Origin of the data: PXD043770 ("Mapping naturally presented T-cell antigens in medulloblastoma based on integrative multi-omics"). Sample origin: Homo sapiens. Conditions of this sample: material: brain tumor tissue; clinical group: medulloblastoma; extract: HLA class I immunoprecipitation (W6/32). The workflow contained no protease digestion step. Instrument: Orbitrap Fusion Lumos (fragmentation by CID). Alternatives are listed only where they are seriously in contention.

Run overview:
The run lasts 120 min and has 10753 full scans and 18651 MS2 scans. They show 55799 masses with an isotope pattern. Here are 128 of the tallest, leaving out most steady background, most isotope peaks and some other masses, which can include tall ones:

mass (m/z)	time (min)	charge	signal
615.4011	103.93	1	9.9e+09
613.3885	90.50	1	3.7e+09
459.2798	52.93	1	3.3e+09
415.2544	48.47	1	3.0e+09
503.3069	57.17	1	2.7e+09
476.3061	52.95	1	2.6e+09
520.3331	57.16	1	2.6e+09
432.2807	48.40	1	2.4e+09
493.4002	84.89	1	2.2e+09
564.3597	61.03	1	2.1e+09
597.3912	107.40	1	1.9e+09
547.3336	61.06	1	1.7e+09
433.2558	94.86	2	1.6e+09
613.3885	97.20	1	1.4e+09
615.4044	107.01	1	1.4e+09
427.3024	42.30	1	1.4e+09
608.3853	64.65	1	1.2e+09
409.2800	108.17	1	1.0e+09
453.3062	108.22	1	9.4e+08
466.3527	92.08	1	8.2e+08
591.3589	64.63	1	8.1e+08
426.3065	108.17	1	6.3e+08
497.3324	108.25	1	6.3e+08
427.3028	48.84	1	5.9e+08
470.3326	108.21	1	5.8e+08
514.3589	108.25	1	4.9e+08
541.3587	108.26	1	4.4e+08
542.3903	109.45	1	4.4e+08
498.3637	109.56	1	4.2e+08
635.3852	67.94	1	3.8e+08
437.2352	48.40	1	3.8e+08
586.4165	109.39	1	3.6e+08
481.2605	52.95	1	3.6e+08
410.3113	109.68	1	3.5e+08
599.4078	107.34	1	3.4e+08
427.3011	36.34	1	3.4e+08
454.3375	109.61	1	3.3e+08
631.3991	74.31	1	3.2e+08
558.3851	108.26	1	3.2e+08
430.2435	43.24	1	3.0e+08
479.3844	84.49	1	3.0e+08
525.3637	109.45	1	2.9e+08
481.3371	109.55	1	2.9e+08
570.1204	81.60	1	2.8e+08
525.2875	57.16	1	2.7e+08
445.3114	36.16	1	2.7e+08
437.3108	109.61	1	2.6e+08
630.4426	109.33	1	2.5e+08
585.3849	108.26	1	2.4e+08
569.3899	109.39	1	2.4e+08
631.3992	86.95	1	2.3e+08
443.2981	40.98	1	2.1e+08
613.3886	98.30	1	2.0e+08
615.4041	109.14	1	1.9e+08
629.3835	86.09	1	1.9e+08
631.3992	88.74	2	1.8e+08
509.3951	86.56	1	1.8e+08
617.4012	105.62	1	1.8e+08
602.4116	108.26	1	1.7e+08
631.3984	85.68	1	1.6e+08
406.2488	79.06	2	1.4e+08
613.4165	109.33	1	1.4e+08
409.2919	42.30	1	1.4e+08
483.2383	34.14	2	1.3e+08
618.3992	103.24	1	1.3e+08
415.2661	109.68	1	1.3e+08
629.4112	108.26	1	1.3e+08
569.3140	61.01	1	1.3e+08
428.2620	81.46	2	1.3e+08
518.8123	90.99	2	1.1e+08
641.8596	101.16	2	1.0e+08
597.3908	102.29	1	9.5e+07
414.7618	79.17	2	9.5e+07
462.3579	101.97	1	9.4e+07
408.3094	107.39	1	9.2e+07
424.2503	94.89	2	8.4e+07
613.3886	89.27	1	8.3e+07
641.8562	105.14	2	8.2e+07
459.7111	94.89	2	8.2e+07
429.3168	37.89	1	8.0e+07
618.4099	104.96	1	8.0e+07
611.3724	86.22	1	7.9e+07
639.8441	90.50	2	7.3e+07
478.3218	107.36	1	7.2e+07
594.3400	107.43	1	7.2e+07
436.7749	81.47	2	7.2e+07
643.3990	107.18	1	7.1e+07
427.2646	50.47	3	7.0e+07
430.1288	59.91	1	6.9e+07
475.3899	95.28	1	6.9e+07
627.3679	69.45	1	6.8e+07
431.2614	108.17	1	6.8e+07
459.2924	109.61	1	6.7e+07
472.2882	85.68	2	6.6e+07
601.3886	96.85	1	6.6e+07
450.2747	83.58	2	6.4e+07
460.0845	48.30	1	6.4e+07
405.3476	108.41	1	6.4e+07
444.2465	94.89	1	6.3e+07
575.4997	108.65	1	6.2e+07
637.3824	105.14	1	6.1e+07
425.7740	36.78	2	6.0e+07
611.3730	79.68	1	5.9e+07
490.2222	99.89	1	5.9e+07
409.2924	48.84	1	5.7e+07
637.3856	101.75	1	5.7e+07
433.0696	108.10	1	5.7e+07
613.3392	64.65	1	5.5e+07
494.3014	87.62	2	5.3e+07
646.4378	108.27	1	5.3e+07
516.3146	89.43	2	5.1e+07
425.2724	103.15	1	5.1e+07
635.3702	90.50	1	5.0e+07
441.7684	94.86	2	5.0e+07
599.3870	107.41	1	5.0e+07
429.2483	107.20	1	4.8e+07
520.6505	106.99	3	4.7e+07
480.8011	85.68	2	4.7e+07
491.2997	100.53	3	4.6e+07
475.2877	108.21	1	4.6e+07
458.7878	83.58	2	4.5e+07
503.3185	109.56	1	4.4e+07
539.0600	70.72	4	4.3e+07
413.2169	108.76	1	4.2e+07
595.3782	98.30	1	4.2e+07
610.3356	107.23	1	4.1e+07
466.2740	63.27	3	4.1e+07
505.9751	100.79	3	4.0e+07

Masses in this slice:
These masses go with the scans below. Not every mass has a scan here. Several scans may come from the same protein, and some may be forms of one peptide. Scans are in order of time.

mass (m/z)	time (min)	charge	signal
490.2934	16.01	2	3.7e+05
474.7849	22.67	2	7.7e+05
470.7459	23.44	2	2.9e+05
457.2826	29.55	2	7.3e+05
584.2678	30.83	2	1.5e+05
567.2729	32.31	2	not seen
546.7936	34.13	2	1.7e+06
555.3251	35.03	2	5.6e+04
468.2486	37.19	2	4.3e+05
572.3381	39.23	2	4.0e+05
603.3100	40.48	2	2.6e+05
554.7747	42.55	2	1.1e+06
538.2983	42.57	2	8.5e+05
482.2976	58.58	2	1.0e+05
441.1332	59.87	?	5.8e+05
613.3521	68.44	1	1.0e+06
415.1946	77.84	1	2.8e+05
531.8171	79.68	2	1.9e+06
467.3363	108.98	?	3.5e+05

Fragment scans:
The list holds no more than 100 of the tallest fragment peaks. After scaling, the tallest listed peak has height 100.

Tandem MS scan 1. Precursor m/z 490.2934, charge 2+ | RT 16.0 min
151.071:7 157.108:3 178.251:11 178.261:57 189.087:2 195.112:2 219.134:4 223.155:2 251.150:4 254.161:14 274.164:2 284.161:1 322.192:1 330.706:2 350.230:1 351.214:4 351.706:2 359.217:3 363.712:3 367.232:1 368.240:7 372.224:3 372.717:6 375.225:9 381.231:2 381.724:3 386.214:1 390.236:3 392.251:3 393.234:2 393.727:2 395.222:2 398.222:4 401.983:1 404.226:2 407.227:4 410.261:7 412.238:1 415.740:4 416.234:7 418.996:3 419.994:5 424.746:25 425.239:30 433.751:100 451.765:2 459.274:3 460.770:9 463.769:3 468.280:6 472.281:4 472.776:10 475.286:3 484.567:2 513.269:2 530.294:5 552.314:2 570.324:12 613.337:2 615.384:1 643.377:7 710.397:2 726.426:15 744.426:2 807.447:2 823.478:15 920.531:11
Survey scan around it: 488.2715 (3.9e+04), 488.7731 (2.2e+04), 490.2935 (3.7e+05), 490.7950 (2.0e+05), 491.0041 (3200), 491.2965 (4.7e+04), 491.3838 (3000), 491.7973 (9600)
Top candidate: RPRHITSL (0.99)
From: Platelet factor 4 (PF4, P02776) (or a close relative)
Fragment annotation:
219.134 → y2
254.161 → b2
274.164 → b4(2+)
322.192 → b5-NH3(2+)
330.706 → b5(2+)
372.224 → b6-H2O(2+)
372.717 → b6-NH3(2+)
381.231 → b6(2+)
392.251 → b3-H2O
393.234 → b3-NH3
410.261 → b3
412.238 → y7(2+)
415.740 → b7-H2O(2+)
416.234 → b7-NH3(2+)
424.746 → b7(2+)
530.294 → b4-NH3
552.314 → y5-H2O
570.324 → y5
643.377 → b5-NH3
726.426 → y6
744.426 → b6-NH3
823.478 → y7

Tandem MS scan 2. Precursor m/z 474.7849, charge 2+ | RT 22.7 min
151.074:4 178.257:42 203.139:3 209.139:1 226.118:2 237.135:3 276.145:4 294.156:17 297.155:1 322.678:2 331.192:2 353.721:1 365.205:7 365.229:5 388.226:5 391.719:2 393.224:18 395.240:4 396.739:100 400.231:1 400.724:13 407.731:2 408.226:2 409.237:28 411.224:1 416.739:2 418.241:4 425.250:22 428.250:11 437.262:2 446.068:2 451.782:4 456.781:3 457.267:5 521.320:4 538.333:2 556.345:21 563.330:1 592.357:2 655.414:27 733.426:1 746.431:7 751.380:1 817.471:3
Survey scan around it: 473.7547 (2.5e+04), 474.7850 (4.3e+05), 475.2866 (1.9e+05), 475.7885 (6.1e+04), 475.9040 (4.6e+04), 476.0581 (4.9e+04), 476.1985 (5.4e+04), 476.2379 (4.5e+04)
Top candidate: VGHVKPQAL (0.99)
From: Platelet glycoprotein Ib alpha chain (GP1BA, P07359)
Fragment annotation:
203.139 → y2
209.139 → int. HV-CO
226.118 → int. PQ
237.135 → int. HV
276.145 → b3-H2O
294.156 → b3
297.155 → int. PQA
365.205 → b7-NH3(2+)
365.229 → a4
388.226 → y7-NH3(2+)
393.224 → b4
396.739 → y7(2+)
400.231 → b8-H2O(2+)
400.724 → b8-NH3(2+)
409.237 → b8(2+)
411.224 → y4-NH3
416.739 → y8-NH3(2+)
425.250 → y8(2+)
428.250 → y4
521.320 → b5
556.345 → y5
655.414 → y6
746.431 → b7
817.471 → b8

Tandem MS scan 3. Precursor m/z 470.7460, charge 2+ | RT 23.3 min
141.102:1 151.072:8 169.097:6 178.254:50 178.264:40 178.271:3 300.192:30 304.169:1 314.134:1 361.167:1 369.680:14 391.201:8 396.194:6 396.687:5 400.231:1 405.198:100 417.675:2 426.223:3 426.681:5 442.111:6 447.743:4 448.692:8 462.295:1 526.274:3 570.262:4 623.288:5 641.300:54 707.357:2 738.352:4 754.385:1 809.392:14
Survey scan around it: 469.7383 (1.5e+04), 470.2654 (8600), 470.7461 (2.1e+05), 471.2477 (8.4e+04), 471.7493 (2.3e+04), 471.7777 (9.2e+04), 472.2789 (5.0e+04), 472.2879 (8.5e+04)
Top candidate: APRNSDPAL (0.99)
From: ProSAAS (PCSK1N, Q9UHG2)
Fragment annotation:
141.102 → a2
169.097 → b2
300.192 → y3
361.167 → b7-NH3(2+)
369.680 → b7(2+)
396.194 → b8-H2O(2+)
396.687 → b8-NH3(2+)
405.198 → b8(2+)
426.223 → y8-H2O(2+)
526.274 → b5
570.262 → int. PRNSD
623.288 → b6-H2O
641.300 → b6
738.352 → b7
754.385 → y7-H2O
809.392 → b8

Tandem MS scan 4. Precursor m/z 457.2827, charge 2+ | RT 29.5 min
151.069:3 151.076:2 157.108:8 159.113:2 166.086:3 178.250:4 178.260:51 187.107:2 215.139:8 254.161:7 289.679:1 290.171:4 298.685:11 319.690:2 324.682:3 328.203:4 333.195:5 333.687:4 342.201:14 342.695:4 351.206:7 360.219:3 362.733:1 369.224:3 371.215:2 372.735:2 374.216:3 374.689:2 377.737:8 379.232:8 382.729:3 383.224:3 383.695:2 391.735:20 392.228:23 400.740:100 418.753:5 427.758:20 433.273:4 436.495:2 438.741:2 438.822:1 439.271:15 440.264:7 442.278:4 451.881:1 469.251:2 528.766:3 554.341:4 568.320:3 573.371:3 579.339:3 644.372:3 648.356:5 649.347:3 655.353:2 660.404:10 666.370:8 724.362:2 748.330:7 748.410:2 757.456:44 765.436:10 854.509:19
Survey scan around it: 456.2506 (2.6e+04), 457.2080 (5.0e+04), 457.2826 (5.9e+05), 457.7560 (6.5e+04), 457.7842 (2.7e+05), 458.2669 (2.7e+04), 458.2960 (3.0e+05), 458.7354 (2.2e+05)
Top candidate: RPSVRSVL (0.99)
From: Zinc finger MIZ domain-containing protein 1 (ZMIZ1, Q9ULJ6) (or a close relative)
Fragment annotation:
254.161 → b2
289.679 → b5-H2O(2+)
290.171 → b5-NH3(2+)
298.685 → b5(2+)
333.195 → b6-H2O(2+)
333.687 → b6-NH3(2+)
342.201 → b6(2+)
379.232 → y7(2+)
382.729 → b7-H2O(2+)
383.224 → b7-NH3(2+)
391.735 → b7(2+)
440.264 → b4
442.278 → int. VRSV
573.371 → y5
579.339 → b5-NH3
660.404 → y6
666.370 → b6-NH3
757.456 → y7
765.436 → b7-NH3

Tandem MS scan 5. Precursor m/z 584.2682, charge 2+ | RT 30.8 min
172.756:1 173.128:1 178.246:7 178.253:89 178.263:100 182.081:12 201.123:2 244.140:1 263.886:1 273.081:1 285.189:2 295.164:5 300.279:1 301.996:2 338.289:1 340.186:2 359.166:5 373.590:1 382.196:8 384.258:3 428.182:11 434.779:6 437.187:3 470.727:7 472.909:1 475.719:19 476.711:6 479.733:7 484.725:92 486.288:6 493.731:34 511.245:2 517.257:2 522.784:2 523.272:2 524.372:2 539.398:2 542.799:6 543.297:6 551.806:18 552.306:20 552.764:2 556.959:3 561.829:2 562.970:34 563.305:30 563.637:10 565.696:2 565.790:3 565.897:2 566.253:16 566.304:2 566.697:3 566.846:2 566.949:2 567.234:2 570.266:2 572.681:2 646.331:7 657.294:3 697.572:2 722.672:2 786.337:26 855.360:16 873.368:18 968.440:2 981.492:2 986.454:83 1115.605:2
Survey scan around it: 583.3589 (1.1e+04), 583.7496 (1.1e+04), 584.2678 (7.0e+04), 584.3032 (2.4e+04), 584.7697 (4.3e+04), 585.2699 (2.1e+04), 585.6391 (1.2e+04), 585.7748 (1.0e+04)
Top candidate: RSDPNSESLY (0.99)
From: Selenocysteine insertion sequence-binding protein 2-like (SECISBP2L, Q93073)
Fragment annotation:
173.128 → int. SL-CO
182.081 → y1
201.123 → int. SL
244.140 → b2
295.164 → y2
359.166 → b3
382.196 → y3
428.182 → b8-H2O(2+)
437.187 → b8(2+)
484.725 → b9-H2O(2+)
493.731 → b9(2+)
570.266 → b5
657.294 → b6
786.337 → b7
855.360 → b8-H2O
873.368 → b8
968.440 → b9-H2O
986.454 → b9

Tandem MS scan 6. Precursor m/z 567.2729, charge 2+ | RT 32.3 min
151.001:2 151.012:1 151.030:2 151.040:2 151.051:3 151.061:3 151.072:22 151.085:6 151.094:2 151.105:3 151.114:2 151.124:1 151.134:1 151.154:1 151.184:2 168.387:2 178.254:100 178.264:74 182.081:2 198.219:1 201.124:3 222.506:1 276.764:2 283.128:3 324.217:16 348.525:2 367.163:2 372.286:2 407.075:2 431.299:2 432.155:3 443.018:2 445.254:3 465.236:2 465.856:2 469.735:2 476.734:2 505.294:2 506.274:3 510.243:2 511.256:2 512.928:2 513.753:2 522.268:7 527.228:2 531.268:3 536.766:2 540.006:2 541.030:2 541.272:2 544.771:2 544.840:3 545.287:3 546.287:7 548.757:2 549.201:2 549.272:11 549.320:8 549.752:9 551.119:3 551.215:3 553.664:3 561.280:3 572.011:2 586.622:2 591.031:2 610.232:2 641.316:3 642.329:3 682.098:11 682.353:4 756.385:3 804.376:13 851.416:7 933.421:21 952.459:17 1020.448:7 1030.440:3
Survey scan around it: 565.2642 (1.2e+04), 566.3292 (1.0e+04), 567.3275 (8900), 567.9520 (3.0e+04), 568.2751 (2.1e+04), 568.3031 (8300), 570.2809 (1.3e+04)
Top candidate: LSEYKTETY (0.99)
From: Microtubule-associated protein 2 (MAP2, P11137)
Fragment annotation:
182.081 → y1
201.124 → b2
283.128 → y2
476.734 → b8(2+)
641.316 → y5
804.376 → y6
851.416 → b7
933.421 → y7
952.459 → b8
1020.448 → y8

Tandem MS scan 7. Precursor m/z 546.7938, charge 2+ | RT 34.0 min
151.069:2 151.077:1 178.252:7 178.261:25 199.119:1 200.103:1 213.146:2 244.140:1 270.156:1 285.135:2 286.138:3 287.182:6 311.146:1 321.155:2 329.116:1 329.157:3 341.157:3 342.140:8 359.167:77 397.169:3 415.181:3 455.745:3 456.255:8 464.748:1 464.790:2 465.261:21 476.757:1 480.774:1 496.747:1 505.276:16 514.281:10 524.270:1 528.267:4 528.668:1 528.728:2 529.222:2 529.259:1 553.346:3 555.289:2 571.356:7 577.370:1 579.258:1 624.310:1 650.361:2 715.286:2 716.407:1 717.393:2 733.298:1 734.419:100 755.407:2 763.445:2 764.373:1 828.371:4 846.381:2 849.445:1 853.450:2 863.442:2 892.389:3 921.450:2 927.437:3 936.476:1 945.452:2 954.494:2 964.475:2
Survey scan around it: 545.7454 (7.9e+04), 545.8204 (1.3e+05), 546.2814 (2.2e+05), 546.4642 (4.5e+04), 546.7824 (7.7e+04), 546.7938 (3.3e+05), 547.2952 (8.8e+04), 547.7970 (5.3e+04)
Top candidate: RSDPVSLRY (0.99)
From: Collagen alpha-1(XX) chain (COL20A1, Q9P218)
Fragment annotation:
244.140 → b2
321.155 → y2-NH3
341.157 → b3-H2O
342.140 → b3-NH3
359.167 → b3
456.255 → b8(2+)
553.346 → int. PVSLR
555.289 → b5
624.310 → b6-H2O
716.407 → y6-H2O
717.393 → y6-NH3
734.419 → y6
755.407 → b7
849.445 → y7
936.476 → y8
Likely interfering peptide: HTM(ox)EFALVK, 2+, precursor 546.28. Ions: y5 577.370, b6 733.298, b7 846.381, y7 853.450, b8 945.452, y8 954.494

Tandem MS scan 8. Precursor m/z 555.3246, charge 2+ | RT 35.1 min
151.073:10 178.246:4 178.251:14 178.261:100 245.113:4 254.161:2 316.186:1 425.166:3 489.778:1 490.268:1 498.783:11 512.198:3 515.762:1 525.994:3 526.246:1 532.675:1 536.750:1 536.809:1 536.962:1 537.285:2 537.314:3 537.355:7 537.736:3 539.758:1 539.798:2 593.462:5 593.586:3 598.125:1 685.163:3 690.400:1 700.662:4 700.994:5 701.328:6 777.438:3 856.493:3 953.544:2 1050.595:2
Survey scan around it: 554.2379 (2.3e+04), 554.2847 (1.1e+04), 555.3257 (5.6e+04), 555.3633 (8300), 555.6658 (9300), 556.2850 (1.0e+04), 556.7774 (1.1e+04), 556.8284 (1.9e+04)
Top candidate: no peptide assigned

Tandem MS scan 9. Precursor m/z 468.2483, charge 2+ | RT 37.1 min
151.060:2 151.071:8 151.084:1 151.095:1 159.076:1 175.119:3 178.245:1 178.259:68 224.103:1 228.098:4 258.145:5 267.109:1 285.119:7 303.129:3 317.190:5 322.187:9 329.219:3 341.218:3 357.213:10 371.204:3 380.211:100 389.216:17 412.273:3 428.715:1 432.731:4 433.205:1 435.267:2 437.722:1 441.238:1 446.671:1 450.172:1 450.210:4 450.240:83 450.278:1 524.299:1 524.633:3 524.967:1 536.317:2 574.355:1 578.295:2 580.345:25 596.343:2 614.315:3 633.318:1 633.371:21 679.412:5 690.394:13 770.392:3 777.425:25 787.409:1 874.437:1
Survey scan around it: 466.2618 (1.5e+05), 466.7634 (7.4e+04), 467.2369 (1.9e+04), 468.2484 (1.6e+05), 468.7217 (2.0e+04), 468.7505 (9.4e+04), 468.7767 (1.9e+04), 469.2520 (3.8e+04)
Top candidate: ASSGPTLFR (0.90)
From: Dachshund homolog 1 (DACH1, Q9UI36)
Fragment annotation:
159.076 → b2
175.119 → y1
228.098 → b3-H2O
285.119 → b4-H2O
303.129 → b4
317.190 → y5(2+)
322.187 → y2
380.211 → y7-H2O(2+)
389.216 → y7(2+)
432.731 → y8(2+)
435.267 → y3
536.317 → y4
614.315 → b7
633.371 → y5
690.394 → y6
777.425 → y7

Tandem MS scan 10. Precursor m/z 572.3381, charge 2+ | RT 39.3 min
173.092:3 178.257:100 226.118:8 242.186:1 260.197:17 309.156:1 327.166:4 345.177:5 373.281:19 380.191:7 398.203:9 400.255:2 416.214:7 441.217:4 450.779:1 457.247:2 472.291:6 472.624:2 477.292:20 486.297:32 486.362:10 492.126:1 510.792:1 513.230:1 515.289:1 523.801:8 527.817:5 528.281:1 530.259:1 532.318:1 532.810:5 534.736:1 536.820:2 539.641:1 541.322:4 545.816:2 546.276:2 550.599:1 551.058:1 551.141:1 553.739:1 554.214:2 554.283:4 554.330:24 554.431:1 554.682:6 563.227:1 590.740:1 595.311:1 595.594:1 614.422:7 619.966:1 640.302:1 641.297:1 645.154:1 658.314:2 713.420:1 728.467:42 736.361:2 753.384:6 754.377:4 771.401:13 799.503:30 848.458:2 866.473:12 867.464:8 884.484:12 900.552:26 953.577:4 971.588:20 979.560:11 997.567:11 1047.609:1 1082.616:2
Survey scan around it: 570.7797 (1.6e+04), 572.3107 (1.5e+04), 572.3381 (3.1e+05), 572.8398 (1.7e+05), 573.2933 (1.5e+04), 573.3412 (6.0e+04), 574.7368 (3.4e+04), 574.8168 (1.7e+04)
Top candidate: no confident match

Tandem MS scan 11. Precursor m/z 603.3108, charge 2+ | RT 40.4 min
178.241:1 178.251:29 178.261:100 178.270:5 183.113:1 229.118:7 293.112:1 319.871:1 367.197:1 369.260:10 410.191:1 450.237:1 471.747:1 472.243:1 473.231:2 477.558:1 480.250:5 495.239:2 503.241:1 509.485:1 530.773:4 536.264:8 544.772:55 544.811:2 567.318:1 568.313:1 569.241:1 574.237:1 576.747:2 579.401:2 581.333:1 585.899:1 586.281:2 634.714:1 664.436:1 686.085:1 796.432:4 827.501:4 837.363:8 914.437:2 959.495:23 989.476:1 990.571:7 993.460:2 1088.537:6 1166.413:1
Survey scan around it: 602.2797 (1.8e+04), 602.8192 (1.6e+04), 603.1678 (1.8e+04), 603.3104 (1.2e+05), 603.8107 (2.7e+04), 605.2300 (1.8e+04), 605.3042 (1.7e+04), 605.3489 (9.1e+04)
Top candidate: IVRPDNTYEV (0.99)
From: Calreticulin (CALR, P27797)
Fragment annotation:
229.118 → y2-H2O
293.112 → int. YE
369.260 → b3
410.191 → y3
480.250 → b8(2+)
536.264 → b9-NH3(2+)
544.772 → b9(2+)
796.432 → b7
837.363 → y7
959.495 → b8
993.460 → y8
1088.537 → b9

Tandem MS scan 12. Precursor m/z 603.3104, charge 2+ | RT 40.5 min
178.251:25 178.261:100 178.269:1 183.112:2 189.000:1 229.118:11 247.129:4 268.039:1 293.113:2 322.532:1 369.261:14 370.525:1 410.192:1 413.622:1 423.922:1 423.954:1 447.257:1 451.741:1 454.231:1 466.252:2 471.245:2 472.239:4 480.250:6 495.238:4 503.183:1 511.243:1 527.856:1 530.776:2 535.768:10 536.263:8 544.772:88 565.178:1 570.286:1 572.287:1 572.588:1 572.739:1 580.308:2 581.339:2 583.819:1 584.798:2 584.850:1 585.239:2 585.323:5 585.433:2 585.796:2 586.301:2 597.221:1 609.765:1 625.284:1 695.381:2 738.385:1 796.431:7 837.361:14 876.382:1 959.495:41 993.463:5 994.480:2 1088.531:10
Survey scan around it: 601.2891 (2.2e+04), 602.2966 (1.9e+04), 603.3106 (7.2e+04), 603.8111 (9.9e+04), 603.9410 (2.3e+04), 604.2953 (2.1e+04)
The same precursor as scan 11 and at about the same time. Recurring here: scan 11's b7, b8, b8(2+), b9, b9(2+), y3, y7 and y8.
Top candidate: IVRPDNTYEV (0.99)
From: Calreticulin (CALR, P27797)
Fragment annotation:
229.118 → y2-H2O
247.129 → y2
293.113 → int. YE
369.261 → b3
410.192 → y3
471.245 → b8-H2O(2+)
480.250 → b8(2+)
511.243 → y4
535.768 → b9-H2O(2+)
536.263 → b9-NH3(2+)
544.772 → b9(2+)
581.339 → b5
625.284 → y5
695.381 → b6
796.431 → b7
837.361 → y7
959.495 → b8
993.463 → y8
1088.531 → b9

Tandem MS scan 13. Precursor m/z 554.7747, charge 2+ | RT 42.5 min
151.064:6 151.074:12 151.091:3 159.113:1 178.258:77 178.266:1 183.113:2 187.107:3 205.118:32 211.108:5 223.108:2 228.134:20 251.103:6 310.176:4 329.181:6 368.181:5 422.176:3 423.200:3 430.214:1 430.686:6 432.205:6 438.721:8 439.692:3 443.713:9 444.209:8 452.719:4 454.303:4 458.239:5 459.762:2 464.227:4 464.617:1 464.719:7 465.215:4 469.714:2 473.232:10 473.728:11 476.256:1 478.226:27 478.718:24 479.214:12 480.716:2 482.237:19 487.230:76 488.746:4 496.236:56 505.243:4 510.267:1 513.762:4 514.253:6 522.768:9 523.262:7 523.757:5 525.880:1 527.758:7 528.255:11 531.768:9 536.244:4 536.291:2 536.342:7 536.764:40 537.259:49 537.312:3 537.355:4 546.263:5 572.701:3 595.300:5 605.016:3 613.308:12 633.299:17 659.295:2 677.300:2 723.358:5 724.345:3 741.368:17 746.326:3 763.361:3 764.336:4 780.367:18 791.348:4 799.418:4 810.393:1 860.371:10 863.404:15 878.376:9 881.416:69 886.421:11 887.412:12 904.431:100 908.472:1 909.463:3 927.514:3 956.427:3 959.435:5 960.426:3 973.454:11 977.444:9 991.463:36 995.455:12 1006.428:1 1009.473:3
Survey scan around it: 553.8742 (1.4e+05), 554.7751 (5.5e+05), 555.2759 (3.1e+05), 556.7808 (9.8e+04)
Top candidate: INTFHQYSV (0.99)
From: Protein S100-A9 (S100A9, P06702)
Fragment annotation:
187.107 → y2-H2O
205.118 → y2
211.108 → b2-NH3
223.108 → int. YS-CO
228.134 → b2
251.103 → int. YS
329.181 → b3
368.181 → y3
432.205 → y7-H2O(2+)
443.713 → b7-H2O(2+)
444.209 → b7-NH3(2+)
452.719 → b7(2+)
458.239 → b4-H2O
478.226 → y4-H2O
479.214 → y4-NH3
487.230 → b8-H2O(2+)
496.236 → y4
546.263 → p-NH3(2+)
595.300 → b5-H2O
613.308 → b5
633.299 → y5
723.358 → b6-H2O
724.345 → b6-NH3
741.368 → b6
780.367 → y6
863.404 → y7-H2O
881.416 → y7
886.421 → b7-H2O
887.412 → b7-NH3
904.431 → b7
973.454 → b8-H2O
977.444 → y8-H2O
991.463 → b8
995.455 → y8

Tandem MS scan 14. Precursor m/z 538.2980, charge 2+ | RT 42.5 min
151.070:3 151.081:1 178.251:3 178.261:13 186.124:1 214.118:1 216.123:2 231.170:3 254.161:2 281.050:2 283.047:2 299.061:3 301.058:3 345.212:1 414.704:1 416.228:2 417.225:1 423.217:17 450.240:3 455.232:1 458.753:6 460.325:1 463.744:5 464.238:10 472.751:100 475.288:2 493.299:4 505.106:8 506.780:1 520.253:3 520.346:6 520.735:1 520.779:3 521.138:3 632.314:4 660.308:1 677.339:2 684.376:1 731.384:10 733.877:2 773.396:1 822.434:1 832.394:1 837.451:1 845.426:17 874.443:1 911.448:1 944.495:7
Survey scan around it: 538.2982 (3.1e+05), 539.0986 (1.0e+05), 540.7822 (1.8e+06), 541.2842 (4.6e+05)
Top candidate: RPYSQVNVL (0.99)
From: Utrophin (UTRN, P46939)
Fragment annotation:
186.124 → int. VN-CO
214.118 → int. VN
231.170 → y2
254.161 → b2
345.212 → y3
414.704 → b7-NH3(2+)
417.225 → b3
423.217 → b7(2+)
463.744 → b8-H2O(2+)
464.238 → b8-NH3(2+)
472.751 → b8(2+)
632.314 → b5
731.384 → b6
822.434 → y7
845.426 → b7
944.495 → b8

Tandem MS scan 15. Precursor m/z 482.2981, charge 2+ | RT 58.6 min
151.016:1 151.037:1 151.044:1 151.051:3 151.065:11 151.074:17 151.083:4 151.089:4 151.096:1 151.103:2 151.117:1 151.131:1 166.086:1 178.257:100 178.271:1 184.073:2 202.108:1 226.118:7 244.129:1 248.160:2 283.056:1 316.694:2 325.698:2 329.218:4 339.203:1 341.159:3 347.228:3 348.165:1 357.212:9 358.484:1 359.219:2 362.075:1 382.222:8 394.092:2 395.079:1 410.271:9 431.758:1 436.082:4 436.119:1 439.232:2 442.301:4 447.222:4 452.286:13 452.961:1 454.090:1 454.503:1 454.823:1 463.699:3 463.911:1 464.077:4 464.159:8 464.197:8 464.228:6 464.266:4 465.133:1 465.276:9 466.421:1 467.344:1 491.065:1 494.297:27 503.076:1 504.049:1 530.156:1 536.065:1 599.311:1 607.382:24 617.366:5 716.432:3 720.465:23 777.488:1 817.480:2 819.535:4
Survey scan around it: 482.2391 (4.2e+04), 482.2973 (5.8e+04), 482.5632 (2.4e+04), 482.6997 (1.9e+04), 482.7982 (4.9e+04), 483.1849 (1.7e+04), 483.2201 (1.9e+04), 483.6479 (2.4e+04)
Top candidate: GSVLLFVTK (0.99)
From: ATP-dependent RNA helicase DDX42 (DDX42, Q86XP3)
Fragment annotation:
226.118 → b3-H2O
244.129 → b3
248.160 → y2
329.218 → y3-H2O
339.203 → b4-H2O
347.228 → y3
357.212 → b4
410.271 → y7(2+)
452.286 → b5-H2O
494.297 → y4
607.382 → y5
617.366 → b6
716.432 → b7
720.465 → y6
817.480 → b8
819.535 → y7

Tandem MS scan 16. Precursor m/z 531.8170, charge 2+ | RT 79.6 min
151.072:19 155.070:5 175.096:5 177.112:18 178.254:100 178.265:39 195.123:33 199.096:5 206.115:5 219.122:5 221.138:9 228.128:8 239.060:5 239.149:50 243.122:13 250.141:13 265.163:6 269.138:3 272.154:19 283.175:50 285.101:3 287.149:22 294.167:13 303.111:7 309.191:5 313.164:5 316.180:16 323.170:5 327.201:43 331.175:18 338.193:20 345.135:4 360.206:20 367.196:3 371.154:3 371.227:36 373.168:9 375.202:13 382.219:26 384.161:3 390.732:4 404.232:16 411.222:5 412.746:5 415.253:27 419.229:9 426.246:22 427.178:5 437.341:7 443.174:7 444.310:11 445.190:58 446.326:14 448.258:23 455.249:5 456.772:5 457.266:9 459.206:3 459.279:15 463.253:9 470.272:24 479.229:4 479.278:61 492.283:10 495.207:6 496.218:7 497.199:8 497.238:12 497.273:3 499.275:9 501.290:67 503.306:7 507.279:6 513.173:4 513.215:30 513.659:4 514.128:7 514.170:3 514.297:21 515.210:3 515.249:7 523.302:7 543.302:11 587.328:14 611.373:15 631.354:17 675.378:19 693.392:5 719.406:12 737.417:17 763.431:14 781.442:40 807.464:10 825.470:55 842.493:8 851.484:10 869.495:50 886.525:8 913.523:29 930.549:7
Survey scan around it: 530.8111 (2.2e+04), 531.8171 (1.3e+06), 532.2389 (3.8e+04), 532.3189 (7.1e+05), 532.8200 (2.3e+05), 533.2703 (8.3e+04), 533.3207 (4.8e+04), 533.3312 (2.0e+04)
Top candidate: no confident match

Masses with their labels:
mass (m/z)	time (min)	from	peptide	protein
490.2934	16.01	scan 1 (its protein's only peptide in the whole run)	RPRHITSL	PF4 (or a close relative) (rests on one peptide)
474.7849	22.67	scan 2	VGHVKPQAL	GP1BA
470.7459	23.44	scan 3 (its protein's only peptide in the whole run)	APRNSDPAL	PCSK1N (rests on one peptide)
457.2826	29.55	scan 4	RPSVRSVL	ZMIZ1 (or a close relative)
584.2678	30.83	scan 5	RSDPNSESLY	SECISBP2L
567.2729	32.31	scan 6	LSEYKTETY	MAP2
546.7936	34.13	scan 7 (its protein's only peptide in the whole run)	RSDPVSLRY	COL20A1 (rests on one peptide)
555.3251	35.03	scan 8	unknown	-
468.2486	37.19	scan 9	ASSGPTLFR	DACH1
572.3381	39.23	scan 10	unknown	-
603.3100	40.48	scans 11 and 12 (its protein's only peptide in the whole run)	IVRPDNTYEV	CALR (rests on one peptide)
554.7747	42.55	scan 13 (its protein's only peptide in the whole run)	INTFHQYSV	S100A9 (rests on one peptide)
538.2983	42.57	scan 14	RPYSQVNVL	UTRN
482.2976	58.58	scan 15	GSVLLFVTK	DDX42
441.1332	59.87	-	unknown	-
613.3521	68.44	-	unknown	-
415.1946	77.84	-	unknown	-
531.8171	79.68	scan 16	unknown	-
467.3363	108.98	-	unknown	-